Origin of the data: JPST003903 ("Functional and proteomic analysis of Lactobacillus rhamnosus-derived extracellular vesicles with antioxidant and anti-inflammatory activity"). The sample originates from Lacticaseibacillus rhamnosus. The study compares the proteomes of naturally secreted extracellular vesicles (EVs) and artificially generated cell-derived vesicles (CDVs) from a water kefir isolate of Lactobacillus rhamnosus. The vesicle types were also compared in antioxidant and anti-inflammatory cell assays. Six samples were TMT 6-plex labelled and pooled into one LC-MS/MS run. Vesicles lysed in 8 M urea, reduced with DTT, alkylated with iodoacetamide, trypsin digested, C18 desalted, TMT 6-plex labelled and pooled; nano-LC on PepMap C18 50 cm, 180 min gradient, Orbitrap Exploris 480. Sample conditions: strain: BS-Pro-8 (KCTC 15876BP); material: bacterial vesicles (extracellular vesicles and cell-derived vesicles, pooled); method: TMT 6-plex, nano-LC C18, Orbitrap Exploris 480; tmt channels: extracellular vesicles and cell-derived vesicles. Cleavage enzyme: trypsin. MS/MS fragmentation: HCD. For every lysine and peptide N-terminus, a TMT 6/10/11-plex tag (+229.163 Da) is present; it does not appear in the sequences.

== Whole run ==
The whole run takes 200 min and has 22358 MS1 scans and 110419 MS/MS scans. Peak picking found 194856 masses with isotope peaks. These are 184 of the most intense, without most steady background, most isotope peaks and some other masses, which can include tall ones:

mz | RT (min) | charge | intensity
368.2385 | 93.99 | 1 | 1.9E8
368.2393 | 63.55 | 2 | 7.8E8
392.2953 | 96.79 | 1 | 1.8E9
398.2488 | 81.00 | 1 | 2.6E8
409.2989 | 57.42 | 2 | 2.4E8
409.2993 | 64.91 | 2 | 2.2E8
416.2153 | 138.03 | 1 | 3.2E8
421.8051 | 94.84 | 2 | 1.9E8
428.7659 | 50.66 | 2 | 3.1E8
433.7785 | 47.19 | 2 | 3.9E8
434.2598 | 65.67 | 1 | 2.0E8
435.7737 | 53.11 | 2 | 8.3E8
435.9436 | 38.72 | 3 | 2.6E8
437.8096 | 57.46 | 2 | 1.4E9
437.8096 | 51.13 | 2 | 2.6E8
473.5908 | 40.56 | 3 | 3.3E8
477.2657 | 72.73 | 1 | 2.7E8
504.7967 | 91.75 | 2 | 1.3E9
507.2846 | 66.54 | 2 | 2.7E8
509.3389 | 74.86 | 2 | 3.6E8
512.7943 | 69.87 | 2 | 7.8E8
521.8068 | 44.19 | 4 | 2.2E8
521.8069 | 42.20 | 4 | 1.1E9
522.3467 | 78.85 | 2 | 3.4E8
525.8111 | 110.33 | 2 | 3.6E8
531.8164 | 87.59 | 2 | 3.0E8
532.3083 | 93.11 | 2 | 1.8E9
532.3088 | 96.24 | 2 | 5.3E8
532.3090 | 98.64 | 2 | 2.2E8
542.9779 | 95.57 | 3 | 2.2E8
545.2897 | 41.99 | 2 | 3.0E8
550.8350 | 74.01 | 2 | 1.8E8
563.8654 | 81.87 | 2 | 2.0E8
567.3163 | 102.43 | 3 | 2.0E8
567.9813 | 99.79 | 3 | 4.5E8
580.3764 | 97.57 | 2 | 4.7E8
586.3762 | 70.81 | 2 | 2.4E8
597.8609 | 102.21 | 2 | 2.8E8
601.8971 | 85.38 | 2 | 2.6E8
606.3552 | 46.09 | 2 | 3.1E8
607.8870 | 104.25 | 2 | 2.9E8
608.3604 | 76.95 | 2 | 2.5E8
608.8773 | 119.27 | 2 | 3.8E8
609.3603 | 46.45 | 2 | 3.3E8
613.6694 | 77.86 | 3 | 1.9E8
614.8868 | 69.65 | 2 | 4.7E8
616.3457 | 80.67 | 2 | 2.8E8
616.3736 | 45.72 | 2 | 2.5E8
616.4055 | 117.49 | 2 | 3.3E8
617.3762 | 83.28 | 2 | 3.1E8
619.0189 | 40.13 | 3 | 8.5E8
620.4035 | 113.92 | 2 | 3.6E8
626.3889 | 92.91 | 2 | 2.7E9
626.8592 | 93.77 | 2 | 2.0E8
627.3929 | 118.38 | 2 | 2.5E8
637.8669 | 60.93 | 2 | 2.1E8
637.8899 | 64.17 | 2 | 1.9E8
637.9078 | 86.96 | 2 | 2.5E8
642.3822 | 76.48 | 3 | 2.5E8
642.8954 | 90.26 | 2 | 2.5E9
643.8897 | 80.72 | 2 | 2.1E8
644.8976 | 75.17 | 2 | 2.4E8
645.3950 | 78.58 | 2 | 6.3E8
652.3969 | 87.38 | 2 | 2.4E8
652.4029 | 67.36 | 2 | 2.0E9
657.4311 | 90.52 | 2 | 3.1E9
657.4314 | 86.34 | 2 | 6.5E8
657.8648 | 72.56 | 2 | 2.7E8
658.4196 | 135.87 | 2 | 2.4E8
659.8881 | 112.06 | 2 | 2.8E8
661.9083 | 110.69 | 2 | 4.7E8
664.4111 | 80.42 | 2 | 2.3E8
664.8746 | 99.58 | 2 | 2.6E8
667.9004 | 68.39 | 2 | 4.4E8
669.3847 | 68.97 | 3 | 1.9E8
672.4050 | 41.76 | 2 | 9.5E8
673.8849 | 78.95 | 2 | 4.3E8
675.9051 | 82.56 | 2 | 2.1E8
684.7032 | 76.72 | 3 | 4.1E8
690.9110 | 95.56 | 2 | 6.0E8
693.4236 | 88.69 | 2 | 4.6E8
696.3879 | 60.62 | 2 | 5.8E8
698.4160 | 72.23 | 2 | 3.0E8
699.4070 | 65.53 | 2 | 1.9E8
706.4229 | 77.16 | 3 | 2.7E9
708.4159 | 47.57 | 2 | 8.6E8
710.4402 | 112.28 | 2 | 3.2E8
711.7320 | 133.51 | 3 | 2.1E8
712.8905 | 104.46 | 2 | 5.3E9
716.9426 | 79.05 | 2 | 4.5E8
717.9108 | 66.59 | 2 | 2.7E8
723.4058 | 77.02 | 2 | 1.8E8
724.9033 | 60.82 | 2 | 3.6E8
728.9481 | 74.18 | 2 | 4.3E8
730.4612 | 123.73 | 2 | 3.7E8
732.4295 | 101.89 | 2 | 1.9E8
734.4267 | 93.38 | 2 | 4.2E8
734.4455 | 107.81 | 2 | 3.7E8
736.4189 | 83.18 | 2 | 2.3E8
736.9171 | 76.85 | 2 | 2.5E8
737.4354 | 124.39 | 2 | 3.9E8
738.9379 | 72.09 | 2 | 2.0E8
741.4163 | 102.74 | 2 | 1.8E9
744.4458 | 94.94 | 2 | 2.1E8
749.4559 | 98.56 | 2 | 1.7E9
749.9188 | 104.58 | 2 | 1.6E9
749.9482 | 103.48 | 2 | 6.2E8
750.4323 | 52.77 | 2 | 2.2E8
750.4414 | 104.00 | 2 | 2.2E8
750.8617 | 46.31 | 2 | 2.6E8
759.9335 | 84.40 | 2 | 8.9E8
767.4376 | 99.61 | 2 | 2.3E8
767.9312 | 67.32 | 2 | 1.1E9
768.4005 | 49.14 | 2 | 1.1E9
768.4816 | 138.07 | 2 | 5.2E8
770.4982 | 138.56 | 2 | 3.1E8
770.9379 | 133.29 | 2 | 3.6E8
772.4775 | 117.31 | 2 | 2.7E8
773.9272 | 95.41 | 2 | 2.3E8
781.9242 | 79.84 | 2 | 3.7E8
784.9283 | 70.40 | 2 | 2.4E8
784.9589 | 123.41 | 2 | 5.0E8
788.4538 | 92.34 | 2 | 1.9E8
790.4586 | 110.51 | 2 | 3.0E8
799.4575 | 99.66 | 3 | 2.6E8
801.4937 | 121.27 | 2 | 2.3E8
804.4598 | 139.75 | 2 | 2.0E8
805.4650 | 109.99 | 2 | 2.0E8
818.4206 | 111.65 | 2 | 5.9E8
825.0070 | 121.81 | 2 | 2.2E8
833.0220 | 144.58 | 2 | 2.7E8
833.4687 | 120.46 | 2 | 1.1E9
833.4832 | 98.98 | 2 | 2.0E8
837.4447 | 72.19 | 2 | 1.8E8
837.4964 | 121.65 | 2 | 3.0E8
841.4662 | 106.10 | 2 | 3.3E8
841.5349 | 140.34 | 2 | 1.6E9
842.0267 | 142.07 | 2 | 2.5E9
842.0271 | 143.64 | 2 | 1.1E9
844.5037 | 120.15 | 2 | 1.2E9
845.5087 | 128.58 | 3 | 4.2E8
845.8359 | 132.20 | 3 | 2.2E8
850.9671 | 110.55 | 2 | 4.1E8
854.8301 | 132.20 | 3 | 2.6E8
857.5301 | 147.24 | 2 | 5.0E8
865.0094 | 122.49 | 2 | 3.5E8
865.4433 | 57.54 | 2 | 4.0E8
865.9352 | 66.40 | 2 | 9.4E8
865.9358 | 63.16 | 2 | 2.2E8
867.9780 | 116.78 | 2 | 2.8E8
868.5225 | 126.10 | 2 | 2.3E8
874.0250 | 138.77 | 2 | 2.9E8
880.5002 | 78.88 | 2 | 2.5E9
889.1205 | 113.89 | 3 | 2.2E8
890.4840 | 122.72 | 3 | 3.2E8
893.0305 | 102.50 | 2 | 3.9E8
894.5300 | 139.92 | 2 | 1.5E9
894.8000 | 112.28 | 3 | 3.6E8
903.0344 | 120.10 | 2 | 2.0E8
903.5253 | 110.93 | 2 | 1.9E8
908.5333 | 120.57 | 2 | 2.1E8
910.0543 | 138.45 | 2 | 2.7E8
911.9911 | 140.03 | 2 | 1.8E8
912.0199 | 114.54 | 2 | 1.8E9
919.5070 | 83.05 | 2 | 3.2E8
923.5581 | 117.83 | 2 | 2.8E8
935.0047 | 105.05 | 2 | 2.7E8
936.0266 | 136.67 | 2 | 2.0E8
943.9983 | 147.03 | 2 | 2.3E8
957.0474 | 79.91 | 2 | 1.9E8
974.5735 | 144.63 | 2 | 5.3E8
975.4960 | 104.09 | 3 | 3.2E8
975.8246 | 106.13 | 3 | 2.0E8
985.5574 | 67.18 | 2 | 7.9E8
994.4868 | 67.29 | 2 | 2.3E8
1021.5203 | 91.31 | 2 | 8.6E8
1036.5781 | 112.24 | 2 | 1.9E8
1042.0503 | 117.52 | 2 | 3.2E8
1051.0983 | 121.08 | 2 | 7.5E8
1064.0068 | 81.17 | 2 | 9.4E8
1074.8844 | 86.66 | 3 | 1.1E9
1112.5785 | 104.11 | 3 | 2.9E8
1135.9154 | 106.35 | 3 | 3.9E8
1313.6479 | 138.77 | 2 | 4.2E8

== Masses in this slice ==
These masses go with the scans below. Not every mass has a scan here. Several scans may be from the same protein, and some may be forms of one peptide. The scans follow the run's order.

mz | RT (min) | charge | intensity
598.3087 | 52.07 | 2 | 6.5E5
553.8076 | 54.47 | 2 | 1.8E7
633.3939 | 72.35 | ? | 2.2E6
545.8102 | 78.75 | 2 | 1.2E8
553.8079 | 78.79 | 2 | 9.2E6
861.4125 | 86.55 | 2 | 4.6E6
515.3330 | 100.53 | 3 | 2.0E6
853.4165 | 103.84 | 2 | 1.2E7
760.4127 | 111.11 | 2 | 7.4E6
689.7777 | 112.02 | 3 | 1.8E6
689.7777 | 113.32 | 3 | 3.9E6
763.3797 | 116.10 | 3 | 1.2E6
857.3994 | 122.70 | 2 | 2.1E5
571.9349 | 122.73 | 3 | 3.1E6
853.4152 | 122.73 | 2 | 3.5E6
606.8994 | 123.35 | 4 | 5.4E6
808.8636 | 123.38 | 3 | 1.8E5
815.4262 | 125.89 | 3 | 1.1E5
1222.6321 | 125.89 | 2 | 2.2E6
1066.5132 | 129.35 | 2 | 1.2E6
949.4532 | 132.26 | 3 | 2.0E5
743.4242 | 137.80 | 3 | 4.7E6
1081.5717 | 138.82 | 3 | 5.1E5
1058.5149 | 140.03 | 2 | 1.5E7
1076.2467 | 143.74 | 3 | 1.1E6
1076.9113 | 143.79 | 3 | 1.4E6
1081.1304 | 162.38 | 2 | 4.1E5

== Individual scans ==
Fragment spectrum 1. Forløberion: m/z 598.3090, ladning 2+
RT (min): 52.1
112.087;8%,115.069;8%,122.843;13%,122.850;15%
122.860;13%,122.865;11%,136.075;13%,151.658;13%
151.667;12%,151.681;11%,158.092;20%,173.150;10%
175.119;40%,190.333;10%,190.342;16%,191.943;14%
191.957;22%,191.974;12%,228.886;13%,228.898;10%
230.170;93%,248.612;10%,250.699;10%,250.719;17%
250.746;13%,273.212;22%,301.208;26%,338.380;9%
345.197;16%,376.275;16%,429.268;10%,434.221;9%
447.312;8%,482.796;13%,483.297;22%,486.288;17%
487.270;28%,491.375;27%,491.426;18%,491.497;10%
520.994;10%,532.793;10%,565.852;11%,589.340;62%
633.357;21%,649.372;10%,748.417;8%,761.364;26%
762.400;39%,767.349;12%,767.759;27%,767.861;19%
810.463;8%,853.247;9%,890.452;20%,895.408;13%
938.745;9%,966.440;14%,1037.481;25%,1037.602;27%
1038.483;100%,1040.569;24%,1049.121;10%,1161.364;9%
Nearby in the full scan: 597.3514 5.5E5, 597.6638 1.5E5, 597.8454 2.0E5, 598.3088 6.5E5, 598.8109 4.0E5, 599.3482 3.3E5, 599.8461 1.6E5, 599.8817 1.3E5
First choice: AQGFEQMR
Probability: 99%
Peak identities: 112.087 imm R-NH3; 158.092 y1-NH3; 175.119 y1; 230.170 intact tag; 273.212 a1; 301.208 b1; 429.268 b2; 434.221 y3; 486.288 b3; 633.357 b4; 762.400 b5; 767.349 y6; 890.452 b6; 895.408 y7

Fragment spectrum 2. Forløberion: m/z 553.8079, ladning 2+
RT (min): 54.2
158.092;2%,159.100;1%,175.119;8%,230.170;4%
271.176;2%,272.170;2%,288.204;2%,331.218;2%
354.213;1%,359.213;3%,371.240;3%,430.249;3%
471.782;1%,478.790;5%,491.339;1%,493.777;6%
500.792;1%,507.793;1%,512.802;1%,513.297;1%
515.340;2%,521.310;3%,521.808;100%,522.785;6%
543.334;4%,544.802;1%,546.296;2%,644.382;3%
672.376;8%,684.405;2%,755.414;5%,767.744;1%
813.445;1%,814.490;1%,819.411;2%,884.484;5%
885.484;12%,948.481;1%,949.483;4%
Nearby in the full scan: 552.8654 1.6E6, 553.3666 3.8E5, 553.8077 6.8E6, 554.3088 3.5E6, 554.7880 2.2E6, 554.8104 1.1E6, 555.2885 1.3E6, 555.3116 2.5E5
First choice: EAIEM(ox)IR
Probability: 99%
Peak identities: 158.092 y1-NH3; 175.119 y1; 230.170 intact tag; 271.176 y2-NH3; 288.204 y2; 331.218 a1; 359.213 b1; 371.240 y3-CH4SO; 430.249 b2; 515.340 a3; 521.808 p-CH4SO^2; 543.334 b3; 544.802 p-H2O^2; 644.382 a4; 672.376 b4; 684.405 y6-CH4SO; 755.414 b5-CH4SO; 819.411 b5

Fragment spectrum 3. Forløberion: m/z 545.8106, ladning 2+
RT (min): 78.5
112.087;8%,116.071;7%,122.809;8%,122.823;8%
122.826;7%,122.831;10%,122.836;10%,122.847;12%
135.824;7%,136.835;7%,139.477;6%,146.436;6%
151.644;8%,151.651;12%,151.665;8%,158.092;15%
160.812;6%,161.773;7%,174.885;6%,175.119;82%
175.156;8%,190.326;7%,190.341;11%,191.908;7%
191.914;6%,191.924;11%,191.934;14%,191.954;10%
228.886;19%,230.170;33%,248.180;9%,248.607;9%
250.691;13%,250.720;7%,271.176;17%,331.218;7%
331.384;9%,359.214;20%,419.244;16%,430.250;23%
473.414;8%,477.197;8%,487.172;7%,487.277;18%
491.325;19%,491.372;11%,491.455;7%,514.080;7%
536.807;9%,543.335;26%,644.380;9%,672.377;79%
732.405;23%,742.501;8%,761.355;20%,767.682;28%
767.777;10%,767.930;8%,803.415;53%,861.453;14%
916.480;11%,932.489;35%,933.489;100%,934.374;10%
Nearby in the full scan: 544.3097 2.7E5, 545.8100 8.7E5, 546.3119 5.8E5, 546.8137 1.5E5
Relative to scan 2, this peptide measures about 15.99 Da lighter. The peaks in common include that scan's b1, b2, b3, b4 and y1. Shifted by that mass: scan 2's b5 to 803.415.
First choice: EAIEMIR
Probability: 95%
Peak identities: 112.087 imm R-NH3; 158.092 y1-NH3; 175.119 y1; 230.170 intact tag; 271.176 y2-NH3; 331.218 a1; 359.214 b1; 419.244 y3; 430.250 b2; 536.807 p-H2O^2; 543.335 b3; 644.380 a4; 672.377 b4; 732.405 y6; 803.415 b5

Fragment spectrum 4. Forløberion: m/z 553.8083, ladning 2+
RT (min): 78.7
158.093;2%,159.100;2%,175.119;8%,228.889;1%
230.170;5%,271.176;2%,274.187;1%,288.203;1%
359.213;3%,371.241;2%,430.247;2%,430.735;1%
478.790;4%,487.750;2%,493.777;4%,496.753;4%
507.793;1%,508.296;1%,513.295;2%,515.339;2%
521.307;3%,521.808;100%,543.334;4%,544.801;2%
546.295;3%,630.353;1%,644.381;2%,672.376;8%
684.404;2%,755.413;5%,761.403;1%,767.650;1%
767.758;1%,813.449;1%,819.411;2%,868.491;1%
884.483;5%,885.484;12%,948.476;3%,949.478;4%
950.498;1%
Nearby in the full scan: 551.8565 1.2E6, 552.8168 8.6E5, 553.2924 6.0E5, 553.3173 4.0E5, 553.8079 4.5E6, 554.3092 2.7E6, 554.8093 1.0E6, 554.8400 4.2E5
The same precursor as scan 2, but 25 min later. Recurring here: that scan's b1, b2, b3, b4, b5, y1 and y2.
First choice: EAIEM(ox)IR
Probability: 99%
Peak identities: 158.093 y1-NH3; 175.119 y1; 230.170 intact tag; 271.176 y2-NH3; 288.203 y2; 359.213 b1; 371.241 y3-CH4SO; 430.247 b2; 515.339 a3; 521.808 p-CH4SO^2; 543.334 b3; 544.801 p-H2O^2; 644.381 a4; 672.376 b4; 684.404 y6-CH4SO; 755.413 b5-CH4SO; 819.411 b5; 868.491 b6-CH4SO

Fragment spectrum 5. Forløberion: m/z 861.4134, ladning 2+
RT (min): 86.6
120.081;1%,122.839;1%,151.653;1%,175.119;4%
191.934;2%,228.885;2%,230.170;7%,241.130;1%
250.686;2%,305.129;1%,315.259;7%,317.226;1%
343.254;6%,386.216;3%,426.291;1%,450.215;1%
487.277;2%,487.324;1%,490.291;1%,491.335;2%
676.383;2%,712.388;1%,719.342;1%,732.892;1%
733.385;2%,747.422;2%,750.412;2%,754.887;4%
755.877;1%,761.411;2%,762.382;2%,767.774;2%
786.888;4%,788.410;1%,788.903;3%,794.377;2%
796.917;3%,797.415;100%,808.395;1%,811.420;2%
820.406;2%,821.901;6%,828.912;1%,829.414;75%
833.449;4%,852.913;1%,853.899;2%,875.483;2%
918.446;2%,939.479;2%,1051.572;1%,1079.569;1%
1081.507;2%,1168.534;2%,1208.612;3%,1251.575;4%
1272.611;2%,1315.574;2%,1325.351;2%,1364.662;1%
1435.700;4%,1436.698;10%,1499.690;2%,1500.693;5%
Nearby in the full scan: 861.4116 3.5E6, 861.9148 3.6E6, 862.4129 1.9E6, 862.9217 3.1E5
First choice: LM(ox)SYAQGFEQM(ox)R
Probability: 90%
Peak identities: 120.081 imm F; 175.119 y1; 230.170 intact tag; 305.129 y2-NH3; 315.259 a1; 343.254 b1; 386.216 y3-CH4SO; 426.291 b2-CH4SO; 450.215 y3; 490.291 b2; 676.383 b4-CH4SO; 719.342 y6-CH4SO; 747.422 b5-CH4SO; 811.420 b5; 829.414 p-CH4SO^2; 875.483 b6-CH4SO; 918.446 y8-CH4SO; 939.479 b6; 1079.569 b8-CH4SO; 1081.507 y9-CH4SO; 1168.534 y10-CH4SO; 1208.612 b9-CH4SO; 1272.611 b9; 1315.574 y11-CH4SO

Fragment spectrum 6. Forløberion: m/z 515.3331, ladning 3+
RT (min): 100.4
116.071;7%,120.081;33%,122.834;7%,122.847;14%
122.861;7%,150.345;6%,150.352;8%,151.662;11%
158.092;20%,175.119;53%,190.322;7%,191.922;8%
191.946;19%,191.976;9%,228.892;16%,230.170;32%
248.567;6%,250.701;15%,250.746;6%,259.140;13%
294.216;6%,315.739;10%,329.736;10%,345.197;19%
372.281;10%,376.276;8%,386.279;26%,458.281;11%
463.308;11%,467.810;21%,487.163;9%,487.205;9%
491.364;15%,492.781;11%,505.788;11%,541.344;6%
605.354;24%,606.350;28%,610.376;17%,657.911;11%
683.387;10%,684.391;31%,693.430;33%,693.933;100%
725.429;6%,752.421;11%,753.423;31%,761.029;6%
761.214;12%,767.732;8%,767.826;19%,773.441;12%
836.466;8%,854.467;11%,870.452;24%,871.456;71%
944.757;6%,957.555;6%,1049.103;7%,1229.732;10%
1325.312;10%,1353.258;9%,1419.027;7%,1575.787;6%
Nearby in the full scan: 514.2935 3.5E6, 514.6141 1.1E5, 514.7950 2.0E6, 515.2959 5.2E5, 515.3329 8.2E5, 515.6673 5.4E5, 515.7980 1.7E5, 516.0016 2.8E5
First choice: KALYFSK
Probability: 99%
Peak identities: 120.081 imm F; 230.170 intact tag; 294.216 b1^2; 329.736 b2^2; 376.276 y1; 386.279 b3^2; 463.308 y2; 467.810 b4^2; 541.344 b5^2; 610.376 y3; 773.441 y4; 957.555 y6

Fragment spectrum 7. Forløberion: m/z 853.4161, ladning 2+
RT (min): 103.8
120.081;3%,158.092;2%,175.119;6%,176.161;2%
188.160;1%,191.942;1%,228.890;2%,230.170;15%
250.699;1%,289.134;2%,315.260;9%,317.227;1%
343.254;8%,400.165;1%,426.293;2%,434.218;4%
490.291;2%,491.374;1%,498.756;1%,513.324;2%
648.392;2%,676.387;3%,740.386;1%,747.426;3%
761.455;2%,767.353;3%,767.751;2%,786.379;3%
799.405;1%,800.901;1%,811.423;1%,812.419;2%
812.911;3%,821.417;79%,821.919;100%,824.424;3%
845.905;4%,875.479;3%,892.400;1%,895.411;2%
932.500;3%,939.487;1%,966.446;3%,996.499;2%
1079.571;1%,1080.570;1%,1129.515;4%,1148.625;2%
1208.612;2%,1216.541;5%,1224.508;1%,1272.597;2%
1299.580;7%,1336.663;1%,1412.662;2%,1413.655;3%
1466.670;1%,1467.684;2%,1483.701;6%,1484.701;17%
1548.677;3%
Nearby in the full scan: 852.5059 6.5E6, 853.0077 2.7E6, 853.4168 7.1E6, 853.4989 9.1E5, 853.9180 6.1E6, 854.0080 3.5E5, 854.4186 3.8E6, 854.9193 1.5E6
Relative to scan 5, this peptide measures about 15.99 Da lighter. Recurring here: scan 5's b1, b2, b5, b6 and y1. Shifted by that mass: scan 5's y3 to 434.218.
First choice: LM(ox)SYAQGFEQMR
Probability: 99%
Peak identities: 120.081 imm F; 158.092 y1-NH3; 175.119 y1; 230.170 intact tag; 289.134 y2-NH3; 315.260 a1; 343.254 b1; 426.293 b2-CH4SO; 434.218 y3; 490.291 b2; 513.324 b3-CH4SO; 676.387 b4-CH4SO; 740.386 b4; 747.426 b5-CH4SO; 767.353 y6; 811.423 b5; 821.417 p-CH4SO^2; 821.919 p-CH4SO^2 isotope; 875.479 b6-CH4SO; 895.411 y7; 932.500 b7-CH4SO; 939.487 b6; 966.446 y8; 996.499 b7; 1079.571 b8-CH4SO; 1080.570 b8-CH4SO isotope; 1129.515 y9; 1208.612 b9-CH4SO; 1216.541 y10; 1299.580 y11-CH4SO

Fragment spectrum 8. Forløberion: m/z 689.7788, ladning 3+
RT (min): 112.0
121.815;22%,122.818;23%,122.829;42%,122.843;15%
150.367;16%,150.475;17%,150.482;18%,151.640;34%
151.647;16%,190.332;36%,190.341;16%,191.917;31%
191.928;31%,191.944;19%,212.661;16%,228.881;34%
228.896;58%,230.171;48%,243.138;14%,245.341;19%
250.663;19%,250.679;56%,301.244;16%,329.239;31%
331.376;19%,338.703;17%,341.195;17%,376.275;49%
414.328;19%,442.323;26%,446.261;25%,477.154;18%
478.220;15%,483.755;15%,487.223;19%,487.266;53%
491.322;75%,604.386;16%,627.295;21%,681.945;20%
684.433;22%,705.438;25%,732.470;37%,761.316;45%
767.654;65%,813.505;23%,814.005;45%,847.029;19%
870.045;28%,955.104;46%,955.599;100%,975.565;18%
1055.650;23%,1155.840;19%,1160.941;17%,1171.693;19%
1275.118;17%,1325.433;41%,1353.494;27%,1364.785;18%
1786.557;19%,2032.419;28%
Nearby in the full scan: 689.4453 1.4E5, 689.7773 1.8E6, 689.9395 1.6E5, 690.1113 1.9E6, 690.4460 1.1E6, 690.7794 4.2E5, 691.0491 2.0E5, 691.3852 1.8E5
First choice: VLPKPVGNVTIDK
Probability: 99%
Peak identities: 230.171 intact tag; 301.244 a1; 329.239 b1; 376.275 y1; 414.328 a2; 442.323 b2; 604.386 y3; 681.945 b9^2; 705.438 y4; 732.470 b10^2; 813.505 y11^2; 870.045 y12^2; 975.565 y7; 1171.693 y9

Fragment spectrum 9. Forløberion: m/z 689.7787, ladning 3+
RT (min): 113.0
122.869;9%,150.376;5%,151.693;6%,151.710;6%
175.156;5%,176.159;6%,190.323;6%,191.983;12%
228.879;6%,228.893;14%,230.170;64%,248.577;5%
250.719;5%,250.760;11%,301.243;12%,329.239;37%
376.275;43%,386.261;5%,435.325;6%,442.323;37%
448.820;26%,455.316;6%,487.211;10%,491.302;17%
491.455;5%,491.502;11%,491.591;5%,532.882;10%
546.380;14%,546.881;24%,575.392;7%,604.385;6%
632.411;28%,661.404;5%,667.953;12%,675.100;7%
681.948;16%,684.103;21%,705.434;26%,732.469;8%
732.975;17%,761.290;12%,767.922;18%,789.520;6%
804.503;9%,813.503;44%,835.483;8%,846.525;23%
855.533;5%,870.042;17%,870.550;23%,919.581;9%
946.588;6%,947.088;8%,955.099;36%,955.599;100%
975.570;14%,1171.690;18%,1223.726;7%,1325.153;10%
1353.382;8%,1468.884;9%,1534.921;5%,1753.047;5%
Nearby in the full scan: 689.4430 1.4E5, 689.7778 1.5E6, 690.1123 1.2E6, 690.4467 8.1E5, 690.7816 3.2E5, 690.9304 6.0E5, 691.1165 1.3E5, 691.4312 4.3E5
The same precursor as scan 8. Shared peaks include that scan's b10^2, y1, y3, y4, y7, y9, y11^2 and y12^2.
First choice: VLPKPVGNVTIDK
Probability: 99%
Peak identities: 230.170 intact tag; 301.243 a1; 329.239 b1; 376.275 y1; 442.323 b2; 448.820 b4^2; 455.316 int PK; 491.302 y2; 546.881 b6^2; 575.392 b7^2; 604.385 y3; 632.411 b8^2; 681.948 b9^2; 684.103 p-NH3^3; 705.434 y4; 732.469 b10^2; 804.503 y5; 813.503 y11^2; 846.525 b12^2; 870.042 y12^2; 870.550 y12^2 isotope; 975.570 y7; 1171.690 y9

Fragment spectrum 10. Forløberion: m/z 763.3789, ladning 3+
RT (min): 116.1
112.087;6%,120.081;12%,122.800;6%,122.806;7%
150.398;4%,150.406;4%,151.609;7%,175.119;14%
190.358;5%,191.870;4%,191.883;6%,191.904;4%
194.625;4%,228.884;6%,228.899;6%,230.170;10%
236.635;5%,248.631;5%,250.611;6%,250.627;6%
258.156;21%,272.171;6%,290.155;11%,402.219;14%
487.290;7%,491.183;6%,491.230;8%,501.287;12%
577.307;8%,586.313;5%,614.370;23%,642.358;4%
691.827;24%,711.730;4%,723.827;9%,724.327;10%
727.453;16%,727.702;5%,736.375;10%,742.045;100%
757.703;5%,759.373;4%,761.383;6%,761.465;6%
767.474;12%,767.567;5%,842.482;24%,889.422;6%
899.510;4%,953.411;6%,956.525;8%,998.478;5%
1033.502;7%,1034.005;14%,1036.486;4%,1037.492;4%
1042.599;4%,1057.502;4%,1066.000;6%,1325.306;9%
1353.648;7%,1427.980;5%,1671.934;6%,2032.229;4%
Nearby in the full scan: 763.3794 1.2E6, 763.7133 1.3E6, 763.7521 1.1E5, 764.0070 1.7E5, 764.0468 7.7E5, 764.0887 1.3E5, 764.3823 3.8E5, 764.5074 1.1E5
First choice: GDVLIDGGNTFFEDTM(ox)RR
Probability: 99%
Peak identities: 112.087 imm R-NH3; 120.081 imm F; 175.119 y1; 230.170 intact tag; 258.156 y4-CH4SO^2; 290.155 y4^2; 402.219 b2; 501.287 b3; 614.370 b4; 691.827 y12-CH4SO^2; 723.827 y12^2; 724.327 y12^2 isotope; 727.453 b5; 742.045 p-CH4SO^3; 757.703 p-NH3^3; 759.373 y6-CH4SO; 842.482 b6; 899.510 b7; 953.411 y7-NH3; 956.525 b8; 1057.502 b17^2

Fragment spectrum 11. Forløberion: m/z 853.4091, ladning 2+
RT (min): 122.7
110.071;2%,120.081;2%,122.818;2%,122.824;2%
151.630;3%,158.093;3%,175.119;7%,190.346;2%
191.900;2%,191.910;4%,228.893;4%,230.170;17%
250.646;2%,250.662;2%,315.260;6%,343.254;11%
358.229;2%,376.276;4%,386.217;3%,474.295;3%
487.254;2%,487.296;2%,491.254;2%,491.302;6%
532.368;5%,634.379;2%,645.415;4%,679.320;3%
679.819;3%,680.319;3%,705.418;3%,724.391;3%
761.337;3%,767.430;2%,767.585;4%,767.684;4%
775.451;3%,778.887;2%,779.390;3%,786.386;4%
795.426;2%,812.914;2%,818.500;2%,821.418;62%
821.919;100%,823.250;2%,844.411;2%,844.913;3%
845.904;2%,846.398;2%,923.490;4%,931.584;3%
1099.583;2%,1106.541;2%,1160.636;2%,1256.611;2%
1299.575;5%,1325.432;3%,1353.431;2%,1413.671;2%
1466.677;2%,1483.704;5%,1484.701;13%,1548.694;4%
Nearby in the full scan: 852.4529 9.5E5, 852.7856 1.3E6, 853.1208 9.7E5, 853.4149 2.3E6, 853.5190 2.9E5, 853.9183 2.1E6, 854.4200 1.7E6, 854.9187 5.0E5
Relative to scan 5, the neutral mass is about 16.01 Da lighter. Shared peaks include scan 5's b1 and y1. Moved by the same mass: that scan's b5 to 795.426, b6 to 923.490, b9 to 1256.611.
First choice: LMSYAQGFEQM(ox)R
Probability: 90%
Peak identities: 120.081 imm F; 158.093 y1-NH3; 175.119 y1; 230.170 intact tag; 315.260 a1; 343.254 b1; 386.217 y3-CH4SO; 474.295 b2; 724.391 b4; 767.430 a5; 795.426 b5; 821.418 p-CH4SO^2; 821.919 p-CH4SO^2 isotope; 844.411 p-H2O^2; 844.913 p-NH3^2; 923.490 b6; 1256.611 b9; 1299.575 y11-CH4SO

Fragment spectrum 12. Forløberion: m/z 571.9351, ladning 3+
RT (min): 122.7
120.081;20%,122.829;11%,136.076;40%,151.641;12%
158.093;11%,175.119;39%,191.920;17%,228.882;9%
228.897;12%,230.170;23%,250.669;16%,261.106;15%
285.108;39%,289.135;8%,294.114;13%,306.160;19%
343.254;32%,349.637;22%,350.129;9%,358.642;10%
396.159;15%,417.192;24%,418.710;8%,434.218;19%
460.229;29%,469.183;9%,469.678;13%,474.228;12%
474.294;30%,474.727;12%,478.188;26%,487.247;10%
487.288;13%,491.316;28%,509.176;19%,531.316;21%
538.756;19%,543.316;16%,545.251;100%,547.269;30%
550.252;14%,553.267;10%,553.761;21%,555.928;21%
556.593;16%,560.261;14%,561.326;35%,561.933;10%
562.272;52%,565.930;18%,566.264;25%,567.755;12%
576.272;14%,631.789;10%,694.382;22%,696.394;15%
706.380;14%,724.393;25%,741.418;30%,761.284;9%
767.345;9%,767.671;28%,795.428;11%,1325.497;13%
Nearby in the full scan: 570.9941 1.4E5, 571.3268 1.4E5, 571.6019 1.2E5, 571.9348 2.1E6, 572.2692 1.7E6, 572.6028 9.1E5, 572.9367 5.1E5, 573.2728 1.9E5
Relative to scan 7, the neutral mass is about 7.97 Da heavier. Recurring here: scan 7's b1, y1 and y3.
First choice: LMSYAQGFEQMR and an aluminium ion in place of three protons (+23.958 Da), position not fixed by the fragments
Probability: 90%
Peak identities: 120.081 imm F; 136.076 imm Y; 158.093 y1-NH3; 175.119 y1; 230.170 intact tag; 285.108 y4-H2O^2; 289.135 y2-NH3; 294.114 y4^2; 306.160 y2; 343.254 b1; 358.642 y5-H2O^2; 396.159 y6^2; 417.192 y3-NH3; 434.218 y3; 474.294 b2; 543.316 b3-H2O; 561.326 b3; 565.930 p-H2O^3; 566.264 p-NH3^3; 696.394 a4; 706.380 b4-H2O; 724.393 b4; 795.428 b5

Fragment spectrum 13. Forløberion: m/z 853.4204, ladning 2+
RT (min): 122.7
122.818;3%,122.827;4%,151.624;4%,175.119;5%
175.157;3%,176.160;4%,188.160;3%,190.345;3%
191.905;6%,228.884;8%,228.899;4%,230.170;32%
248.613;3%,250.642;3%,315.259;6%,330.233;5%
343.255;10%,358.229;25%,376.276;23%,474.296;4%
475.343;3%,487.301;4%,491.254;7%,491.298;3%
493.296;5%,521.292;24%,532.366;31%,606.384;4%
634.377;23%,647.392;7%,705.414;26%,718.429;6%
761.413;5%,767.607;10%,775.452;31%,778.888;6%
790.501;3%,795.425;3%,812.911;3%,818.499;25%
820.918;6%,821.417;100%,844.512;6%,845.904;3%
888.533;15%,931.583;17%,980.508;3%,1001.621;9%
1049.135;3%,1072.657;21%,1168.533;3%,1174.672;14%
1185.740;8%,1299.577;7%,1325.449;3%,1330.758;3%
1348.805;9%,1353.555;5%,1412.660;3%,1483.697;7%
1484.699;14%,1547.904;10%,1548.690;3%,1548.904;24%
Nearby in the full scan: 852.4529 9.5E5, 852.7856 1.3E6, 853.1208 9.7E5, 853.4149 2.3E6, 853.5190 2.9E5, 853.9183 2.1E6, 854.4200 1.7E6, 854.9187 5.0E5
The same precursor as scan 11 and at about the same time. Shared peaks include that scan's b1, b2, b5 and y1.
First choice: LMSYAQGFEQM(ox)R
Probability: 90%
Peak identities: 175.119 y1; 230.170 intact tag; 315.259 a1; 343.255 b1; 474.296 b2; 795.425 b5; 821.417 p-CH4SO^2; 980.508 b7; 1168.533 y10-CH4SO; 1299.577 y11-CH4SO

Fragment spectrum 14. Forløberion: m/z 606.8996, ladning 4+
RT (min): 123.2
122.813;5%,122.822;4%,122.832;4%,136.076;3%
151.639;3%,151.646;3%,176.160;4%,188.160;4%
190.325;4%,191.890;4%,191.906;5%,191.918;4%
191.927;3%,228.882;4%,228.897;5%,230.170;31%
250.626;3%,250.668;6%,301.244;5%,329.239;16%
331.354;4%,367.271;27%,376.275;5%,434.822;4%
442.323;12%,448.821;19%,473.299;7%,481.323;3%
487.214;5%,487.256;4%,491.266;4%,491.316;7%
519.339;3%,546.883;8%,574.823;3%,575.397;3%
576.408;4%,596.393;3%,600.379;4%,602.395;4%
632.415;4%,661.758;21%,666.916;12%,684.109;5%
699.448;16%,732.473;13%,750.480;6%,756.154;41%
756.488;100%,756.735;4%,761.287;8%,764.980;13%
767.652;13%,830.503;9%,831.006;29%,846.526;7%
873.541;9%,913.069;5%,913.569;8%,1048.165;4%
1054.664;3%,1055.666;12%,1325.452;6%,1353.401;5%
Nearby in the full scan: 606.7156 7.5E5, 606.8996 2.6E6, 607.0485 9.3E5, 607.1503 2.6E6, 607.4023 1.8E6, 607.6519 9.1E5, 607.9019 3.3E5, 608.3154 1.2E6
Against scan 8, this peptide measures about 357.25 Da heavier. Shared peaks include scan 8's b1, b2, b10^2 and y1.
First choice: VLPKPVGNVTIDKK
Probability: 99%
Peak identities: 230.170 intact tag; 301.244 a1; 329.239 b1; 367.271 y2^2; 376.275 y1; 442.323 b2; 448.821 b4^2; 481.323 y4^2; 546.883 b6^2; 575.397 b7^2; 602.395 p-H2O^4; 632.415 b8^2; 661.758 y12^3; 666.916 y8^2; 699.448 y13^3; 732.473 b10^2; 764.980 y10^2; 846.526 b12^2

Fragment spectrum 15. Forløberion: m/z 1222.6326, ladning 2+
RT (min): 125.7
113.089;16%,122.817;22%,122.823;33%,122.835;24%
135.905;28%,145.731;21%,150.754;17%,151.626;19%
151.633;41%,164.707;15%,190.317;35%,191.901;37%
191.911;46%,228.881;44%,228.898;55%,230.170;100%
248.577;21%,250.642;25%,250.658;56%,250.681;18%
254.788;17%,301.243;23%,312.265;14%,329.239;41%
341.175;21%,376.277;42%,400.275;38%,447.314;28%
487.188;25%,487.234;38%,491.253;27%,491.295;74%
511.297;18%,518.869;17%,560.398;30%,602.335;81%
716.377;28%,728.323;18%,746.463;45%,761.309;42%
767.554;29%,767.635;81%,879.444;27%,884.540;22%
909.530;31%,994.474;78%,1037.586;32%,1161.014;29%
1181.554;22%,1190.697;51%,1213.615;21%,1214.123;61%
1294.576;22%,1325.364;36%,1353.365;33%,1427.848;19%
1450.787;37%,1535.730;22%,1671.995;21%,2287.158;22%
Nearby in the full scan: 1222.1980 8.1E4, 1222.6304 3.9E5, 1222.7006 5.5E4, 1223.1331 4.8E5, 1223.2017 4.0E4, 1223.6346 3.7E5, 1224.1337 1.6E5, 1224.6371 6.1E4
First choice: VASDNYDWNLQYGELAK
Probability: 99%
Peak identities: 230.170 intact tag; 301.243 a1; 329.239 b1; 376.277 y1; 400.275 b2; 447.314 y2; 560.398 y3; 602.335 b4; 716.377 b5; 746.463 y5; 879.444 b6; 909.530 y6; 994.474 b7; 1037.586 y7; 1213.615 p-H2O^2; 1214.123 p-NH3^2; 1294.576 b9; 1450.787 y10; 1535.730 b11

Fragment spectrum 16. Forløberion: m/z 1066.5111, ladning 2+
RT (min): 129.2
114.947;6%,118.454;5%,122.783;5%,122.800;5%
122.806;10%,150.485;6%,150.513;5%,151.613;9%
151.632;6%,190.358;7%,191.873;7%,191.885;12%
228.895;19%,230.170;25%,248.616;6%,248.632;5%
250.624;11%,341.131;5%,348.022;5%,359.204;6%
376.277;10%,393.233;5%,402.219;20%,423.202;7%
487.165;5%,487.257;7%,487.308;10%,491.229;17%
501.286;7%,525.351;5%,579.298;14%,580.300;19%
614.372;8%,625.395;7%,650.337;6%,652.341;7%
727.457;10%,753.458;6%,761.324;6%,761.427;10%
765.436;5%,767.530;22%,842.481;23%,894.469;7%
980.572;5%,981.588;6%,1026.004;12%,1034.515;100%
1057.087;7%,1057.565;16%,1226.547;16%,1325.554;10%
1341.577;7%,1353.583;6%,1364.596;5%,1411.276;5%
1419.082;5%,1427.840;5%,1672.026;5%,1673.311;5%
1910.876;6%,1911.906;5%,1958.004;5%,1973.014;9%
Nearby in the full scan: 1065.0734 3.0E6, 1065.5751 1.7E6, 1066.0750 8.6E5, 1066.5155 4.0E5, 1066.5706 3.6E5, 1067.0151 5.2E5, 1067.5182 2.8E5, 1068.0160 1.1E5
Against scan 10, the neutral mass is about 156.11 Da lighter. Shared peaks include that scan's b2, b3, b4, b5 and b6.
First choice: GDVLIDGGNTFFEDTM(ox)R
Probability: 90%
Peak identities: 230.170 intact tag; 359.204 y3-CH4SO; 402.219 b2; 423.202 y3; 501.286 b3; 614.372 b4; 727.457 b5; 842.481 b6; 1034.515 p-CH4SO^2; 1226.547 y11-CH4SO; 1341.577 y12-CH4SO

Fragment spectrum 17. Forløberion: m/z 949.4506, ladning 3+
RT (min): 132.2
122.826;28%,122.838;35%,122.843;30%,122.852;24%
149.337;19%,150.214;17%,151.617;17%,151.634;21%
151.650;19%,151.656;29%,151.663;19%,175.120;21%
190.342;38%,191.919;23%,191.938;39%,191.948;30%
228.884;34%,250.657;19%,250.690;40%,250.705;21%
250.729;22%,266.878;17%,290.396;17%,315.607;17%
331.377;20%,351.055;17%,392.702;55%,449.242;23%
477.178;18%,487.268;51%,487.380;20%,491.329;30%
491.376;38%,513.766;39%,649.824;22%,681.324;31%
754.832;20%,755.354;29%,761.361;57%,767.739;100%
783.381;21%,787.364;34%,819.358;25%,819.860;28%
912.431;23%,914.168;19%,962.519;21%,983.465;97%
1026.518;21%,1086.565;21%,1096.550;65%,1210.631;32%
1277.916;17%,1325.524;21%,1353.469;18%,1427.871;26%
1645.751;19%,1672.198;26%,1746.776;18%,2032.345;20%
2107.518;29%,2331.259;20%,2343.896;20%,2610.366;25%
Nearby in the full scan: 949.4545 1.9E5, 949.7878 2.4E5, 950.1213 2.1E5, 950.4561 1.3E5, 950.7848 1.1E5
First choice: M(ox)VHNGIEYGDM(ox)ELIAESYNLMR
Probability: 99%
Peak identities: 175.120 y1; 392.702 b5^2; 449.242 b6^2; 513.766 b7^2; 681.324 b10^2; 754.832 b11^2; 783.381 y6; 819.358 b12^2; 819.860 b12^2 isotope; 912.431 y7; 983.465 y8; 1026.518 b7; 1096.550 y9

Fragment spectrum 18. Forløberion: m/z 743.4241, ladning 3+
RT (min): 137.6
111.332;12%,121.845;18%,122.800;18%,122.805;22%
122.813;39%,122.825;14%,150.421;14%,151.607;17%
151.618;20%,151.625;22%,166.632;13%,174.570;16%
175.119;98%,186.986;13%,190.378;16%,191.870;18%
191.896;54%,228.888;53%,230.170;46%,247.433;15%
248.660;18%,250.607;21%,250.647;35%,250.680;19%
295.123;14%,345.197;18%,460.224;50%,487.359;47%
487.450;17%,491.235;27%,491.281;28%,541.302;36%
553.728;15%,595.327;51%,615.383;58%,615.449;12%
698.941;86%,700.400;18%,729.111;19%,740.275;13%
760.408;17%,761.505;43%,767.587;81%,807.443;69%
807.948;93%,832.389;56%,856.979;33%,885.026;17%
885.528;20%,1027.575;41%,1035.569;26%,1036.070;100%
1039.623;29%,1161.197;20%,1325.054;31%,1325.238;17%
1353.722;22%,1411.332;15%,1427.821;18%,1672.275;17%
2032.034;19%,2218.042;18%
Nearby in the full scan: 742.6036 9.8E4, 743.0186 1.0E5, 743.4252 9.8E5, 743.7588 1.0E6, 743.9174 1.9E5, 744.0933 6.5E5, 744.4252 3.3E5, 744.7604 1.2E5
First choice: DDLGSDKPIVDVILDR
Probability: 99%
Peak identities: 175.119 y1; 230.170 intact tag; 345.197 b1; 460.224 b2; 595.327 b7^2; 615.383 y5; 698.941 y10^2; 700.400 b9^2; 807.443 b11^2; 807.948 b11^2 isotope; 832.389 b6; 856.979 b12^2; 885.026 y14^2; 885.528 y14^2 isotope; 1027.575 b15^2; 1039.623 y9

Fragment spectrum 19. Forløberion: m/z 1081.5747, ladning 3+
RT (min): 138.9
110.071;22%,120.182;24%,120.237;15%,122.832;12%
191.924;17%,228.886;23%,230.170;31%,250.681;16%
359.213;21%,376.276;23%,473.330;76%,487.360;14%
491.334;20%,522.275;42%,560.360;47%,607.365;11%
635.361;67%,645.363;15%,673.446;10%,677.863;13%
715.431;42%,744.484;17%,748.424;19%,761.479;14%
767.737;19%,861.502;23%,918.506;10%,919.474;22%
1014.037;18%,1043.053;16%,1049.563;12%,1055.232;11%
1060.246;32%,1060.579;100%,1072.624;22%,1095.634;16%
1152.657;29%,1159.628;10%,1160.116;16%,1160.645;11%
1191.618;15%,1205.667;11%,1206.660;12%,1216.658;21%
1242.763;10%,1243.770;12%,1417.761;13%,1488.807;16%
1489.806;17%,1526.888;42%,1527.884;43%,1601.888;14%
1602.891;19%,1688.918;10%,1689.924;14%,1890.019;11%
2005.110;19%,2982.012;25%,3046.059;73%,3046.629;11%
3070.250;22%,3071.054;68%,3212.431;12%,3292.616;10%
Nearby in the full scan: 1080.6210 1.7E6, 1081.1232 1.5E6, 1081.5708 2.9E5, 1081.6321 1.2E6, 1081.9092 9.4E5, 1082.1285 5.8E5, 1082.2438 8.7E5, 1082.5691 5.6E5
First choice: SGINFIGMGVSGGELGALHGPSLM(ox)PGGQK
Probability: 90%
Peak identities: 110.071 imm H; 230.170 intact tag; 376.276 y1; 715.431 y5; 748.424 b5; 861.502 b6; 918.506 b7; 919.474 y26^3; 1014.037 b19^2; 1049.563 b8; 1060.246 p-CH4SO^3; 1060.579 p-CH4SO^3 isotope; 1095.634 y9-CH4SO; 1152.657 y10-CH4SO; 1159.628 y9; 1191.618 y23^2; 1205.667 b10; 1206.660 b10 isotope; 1216.658 y10; 1689.924 y15-H2O; 1890.019 b18
Likely also present: EYLPADANSLLAISPK, charge 2, m/z 1080.62; its peaks: 473.330 y2; 522.275 b2; 560.360 y3; 635.361 b3; 673.446 y4; 744.484 y5; 1242.763 y10

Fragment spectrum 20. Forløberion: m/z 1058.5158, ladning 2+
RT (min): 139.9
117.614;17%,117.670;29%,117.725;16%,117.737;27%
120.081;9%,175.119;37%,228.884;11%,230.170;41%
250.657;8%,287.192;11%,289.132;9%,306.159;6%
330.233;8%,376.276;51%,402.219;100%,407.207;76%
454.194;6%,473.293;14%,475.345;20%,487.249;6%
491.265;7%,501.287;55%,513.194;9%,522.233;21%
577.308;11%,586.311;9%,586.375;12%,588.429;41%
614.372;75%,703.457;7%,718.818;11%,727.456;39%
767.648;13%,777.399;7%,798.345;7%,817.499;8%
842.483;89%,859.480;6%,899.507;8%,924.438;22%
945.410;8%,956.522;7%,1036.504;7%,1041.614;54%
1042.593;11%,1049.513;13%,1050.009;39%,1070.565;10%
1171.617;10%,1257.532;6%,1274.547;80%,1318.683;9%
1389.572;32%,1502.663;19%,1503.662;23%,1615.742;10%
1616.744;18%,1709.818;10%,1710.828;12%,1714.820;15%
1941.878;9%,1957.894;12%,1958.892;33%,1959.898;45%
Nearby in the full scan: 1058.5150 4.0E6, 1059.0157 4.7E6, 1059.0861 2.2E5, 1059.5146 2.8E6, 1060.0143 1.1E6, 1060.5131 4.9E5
Compared with scan 16, the neutral mass is about 15.99 Da lighter. Recurring here: that scan's b2, b3, b4, b5 and b6. Shifted by that mass: that scan's y3 to 407.207.
First choice: GDVLIDGGNTFFEDTMR
Probability: 99%
Peak identities: 120.081 imm F; 175.119 y1; 230.170 intact tag; 287.192 b1; 289.132 y2-NH3; 306.159 y2; 402.219 b2; 407.207 y3; 473.293 a3; 501.287 b3; 522.233 y4; 586.375 a4; 614.372 b4; 727.456 b5; 798.345 y6; 842.483 b6; 899.507 b7; 945.410 y7; 956.522 b8; 1049.513 p-H2O^2; 1050.009 p-NH3^2; 1070.565 b9; 1171.617 b10; 1257.532 y11-NH3; 1274.547 y11; 1318.683 b11; 1389.572 y12; 1502.663 y13; 1503.662 y13 isotope; 1615.742 y14; 1616.744 y14 isotope; 1709.818 b14; 1710.828 b14 isotope; 1714.820 y15

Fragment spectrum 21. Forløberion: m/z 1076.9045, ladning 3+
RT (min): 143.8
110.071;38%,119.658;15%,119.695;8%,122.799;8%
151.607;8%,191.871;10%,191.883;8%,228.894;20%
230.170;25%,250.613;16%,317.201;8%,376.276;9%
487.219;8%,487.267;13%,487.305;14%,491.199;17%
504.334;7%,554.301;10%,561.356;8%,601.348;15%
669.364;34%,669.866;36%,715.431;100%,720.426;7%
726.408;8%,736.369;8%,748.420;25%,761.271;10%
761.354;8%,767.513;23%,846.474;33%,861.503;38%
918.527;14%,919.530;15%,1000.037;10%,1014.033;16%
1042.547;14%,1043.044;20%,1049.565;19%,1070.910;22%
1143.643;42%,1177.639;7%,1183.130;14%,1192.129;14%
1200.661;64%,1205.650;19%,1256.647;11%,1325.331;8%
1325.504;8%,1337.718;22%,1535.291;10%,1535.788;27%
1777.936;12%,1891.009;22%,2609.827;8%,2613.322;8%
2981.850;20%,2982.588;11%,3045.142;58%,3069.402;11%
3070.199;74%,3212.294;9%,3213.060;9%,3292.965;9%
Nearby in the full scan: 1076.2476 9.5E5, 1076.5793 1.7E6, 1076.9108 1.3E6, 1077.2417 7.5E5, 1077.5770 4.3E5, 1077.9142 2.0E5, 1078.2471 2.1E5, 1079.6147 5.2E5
First choice: SGINFIGMGVSGGELGALHGPSLMPGGQK with an M+2 precursor
Probability: 90%
Peak identities: 110.071 imm H; 230.170 intact tag; 317.201 b1; 376.276 y1; 487.305 b3; 504.334 y2; 561.356 y3; 601.348 b4; 669.364 y11^2; 669.866 y11^2 isotope; 715.431 y5; 720.426 a5; 748.420 b5; 846.474 y6; 861.503 b6; 918.527 b7; 919.530 b7 isotope; 1014.033 b19^2; 1042.547 b20^2; 1043.044 b20^2 isotope; 1049.565 b8; 1143.643 y9; 1200.661 y10; 1205.650 b10; 1256.647 b24^2; 1337.718 y11; 1535.788 b14

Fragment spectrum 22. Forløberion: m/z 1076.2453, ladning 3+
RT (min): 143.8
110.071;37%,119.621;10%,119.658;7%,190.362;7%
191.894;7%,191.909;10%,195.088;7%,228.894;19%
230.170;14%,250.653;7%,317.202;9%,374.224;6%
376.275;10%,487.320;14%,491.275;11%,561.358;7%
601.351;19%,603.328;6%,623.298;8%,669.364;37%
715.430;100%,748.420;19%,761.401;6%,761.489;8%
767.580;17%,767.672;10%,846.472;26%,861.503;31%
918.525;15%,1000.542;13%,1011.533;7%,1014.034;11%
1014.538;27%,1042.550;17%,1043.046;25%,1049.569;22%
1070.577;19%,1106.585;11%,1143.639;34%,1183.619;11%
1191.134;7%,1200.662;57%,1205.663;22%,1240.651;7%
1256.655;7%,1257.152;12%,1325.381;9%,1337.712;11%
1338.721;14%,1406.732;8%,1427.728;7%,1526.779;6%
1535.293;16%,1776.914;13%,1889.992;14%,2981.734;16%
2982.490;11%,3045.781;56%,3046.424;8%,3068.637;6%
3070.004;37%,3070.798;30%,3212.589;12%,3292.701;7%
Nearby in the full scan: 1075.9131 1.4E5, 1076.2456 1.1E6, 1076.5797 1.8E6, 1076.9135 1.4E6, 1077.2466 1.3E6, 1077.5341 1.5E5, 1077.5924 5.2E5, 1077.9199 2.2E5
Against scan 19, this peptide measures about 15.99 Da lighter. Recurring here: scan 19's b6, b7, b8, b10, b18, b19^2, y1 and y5. Shifted by that mass, divided by the ion's charge: that scan's y9 to 1143.639, y10 to 1200.662, y23^2 to 1183.619.
First choice: SGINFIGMGVSGGELGALHGPSLMPGGQK
Probability: 99%
Peak identities: 110.071 imm H; 195.088 int HG; 230.170 intact tag; 317.202 b1; 374.224 b2; 376.275 y1; 561.358 y3; 601.351 b4; 669.364 y11^2; 715.430 y5; 748.420 b5; 846.472 y6; 861.503 b6; 918.525 b7; 1011.533 y19^2; 1014.034 b19^2; 1014.538 b19^2 isotope; 1042.550 b20^2; 1043.046 b20^2 isotope; 1049.569 b8; 1070.577 p-NH3^3; 1106.585 b9; 1143.639 y9; 1183.619 y23^2; 1191.134 b23^2; 1200.662 y10; 1205.663 b10; 1256.655 b24^2; 1257.152 b24^2 isotope; 1337.712 y11; 1338.721 y11 isotope; 1406.732 b13; 1776.914 b17; 1889.992 b18

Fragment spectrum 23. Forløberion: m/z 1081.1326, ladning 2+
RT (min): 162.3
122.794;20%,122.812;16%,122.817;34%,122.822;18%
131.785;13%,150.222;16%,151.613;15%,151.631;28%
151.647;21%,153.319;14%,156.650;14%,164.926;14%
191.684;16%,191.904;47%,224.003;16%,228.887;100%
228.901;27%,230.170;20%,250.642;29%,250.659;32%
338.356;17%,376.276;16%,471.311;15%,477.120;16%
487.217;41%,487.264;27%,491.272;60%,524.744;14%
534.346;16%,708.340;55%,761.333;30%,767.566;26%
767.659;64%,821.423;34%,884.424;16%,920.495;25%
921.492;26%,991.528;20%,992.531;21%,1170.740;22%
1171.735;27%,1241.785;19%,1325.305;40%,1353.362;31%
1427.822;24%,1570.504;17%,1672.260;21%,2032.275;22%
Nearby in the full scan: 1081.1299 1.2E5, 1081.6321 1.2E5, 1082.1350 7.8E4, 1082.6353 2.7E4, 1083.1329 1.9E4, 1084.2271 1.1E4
First choice: EAYDLVAPILEAISAK
Probability: 90%
Peak identities: 230.170 intact tag; 376.276 y1; 534.346 y3; 708.340 b4; 821.423 b5; 920.495 b6; 921.492 b6 isotope; 991.528 b7; 992.531 b7 isotope; 1170.740 y9; 1171.735 y9 isotope

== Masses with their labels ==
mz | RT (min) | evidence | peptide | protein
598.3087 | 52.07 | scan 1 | AQGFEQMR | gndA
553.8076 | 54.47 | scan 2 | EAIEM(ox)IR | gndA
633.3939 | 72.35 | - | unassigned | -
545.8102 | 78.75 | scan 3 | EAIEMIR | gndA
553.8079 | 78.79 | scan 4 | EAIEM(ox)IR | gndA
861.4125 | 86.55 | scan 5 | LM(ox)SYAQGFEQM(ox)R | gndA
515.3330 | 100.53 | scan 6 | KALYFSK | gndA
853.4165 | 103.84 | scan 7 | LM(ox)SYAQGFEQMR | gndA
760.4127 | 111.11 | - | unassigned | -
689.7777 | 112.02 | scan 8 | VLPKPVGNVTIDK | gndA
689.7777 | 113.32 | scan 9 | VLPKPVGNVTIDK | gndA
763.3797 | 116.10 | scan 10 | GDVLIDGGNTFFEDTM(ox)RR | gndA
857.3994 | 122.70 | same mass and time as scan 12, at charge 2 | LMSYAQGFEQMR plus an aluminium ion in place of three protons (+23.958 Da), site not determined | gndA
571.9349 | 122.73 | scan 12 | LMSYAQGFEQMR, carrying an aluminium ion in place of three protons (+23.958 Da) at an undetermined site | gndA
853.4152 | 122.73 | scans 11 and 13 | LMSYAQGFEQM(ox)R | gndA
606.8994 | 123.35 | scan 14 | VLPKPVGNVTIDKK | gndA
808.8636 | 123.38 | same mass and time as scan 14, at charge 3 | VLPKPVGNVTIDKK | gndA
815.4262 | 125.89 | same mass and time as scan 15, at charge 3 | VASDNYDWNLQYGELAK | gndA
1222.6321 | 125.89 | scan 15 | VASDNYDWNLQYGELAK | gndA
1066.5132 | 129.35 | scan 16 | GDVLIDGGNTFFEDTM(ox)R | gndA
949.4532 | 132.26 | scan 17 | M(ox)VHNGIEYGDM(ox)ELIAESYNLMR | gndA
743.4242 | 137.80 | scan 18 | DDLGSDKPIVDVILDR | gndA
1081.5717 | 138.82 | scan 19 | SGINFIGMGVSGGELGALHGPSLM(ox)PGGQK | gndA
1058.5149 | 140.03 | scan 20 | GDVLIDGGNTFFEDTMR | gndA
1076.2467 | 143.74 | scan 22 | SGINFIGMGVSGGELGALHGPSLMPGGQK | gndA
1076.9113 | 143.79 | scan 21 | SGINFIGMGVSGGELGALHGPSLMPGGQK with an M+2 precursor | gndA
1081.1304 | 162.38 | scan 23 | EAYDLVAPILEAISAK | gndA

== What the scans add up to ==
- Scans 1, 2, 3, 4, 5, 6, 7, 8, 9, 10, 11, 12, 13, 14, 15, 16, 17, 18, 19, 20, 21, 22 and 23: 13 peptides of 6-phosphogluconate dehydrogenase, decarboxylating (gndA, A0A2A5L6Z9). These scans cover residues 94-111, 118-162, 184-205, 243-258 and 304-360 of its 472 residues.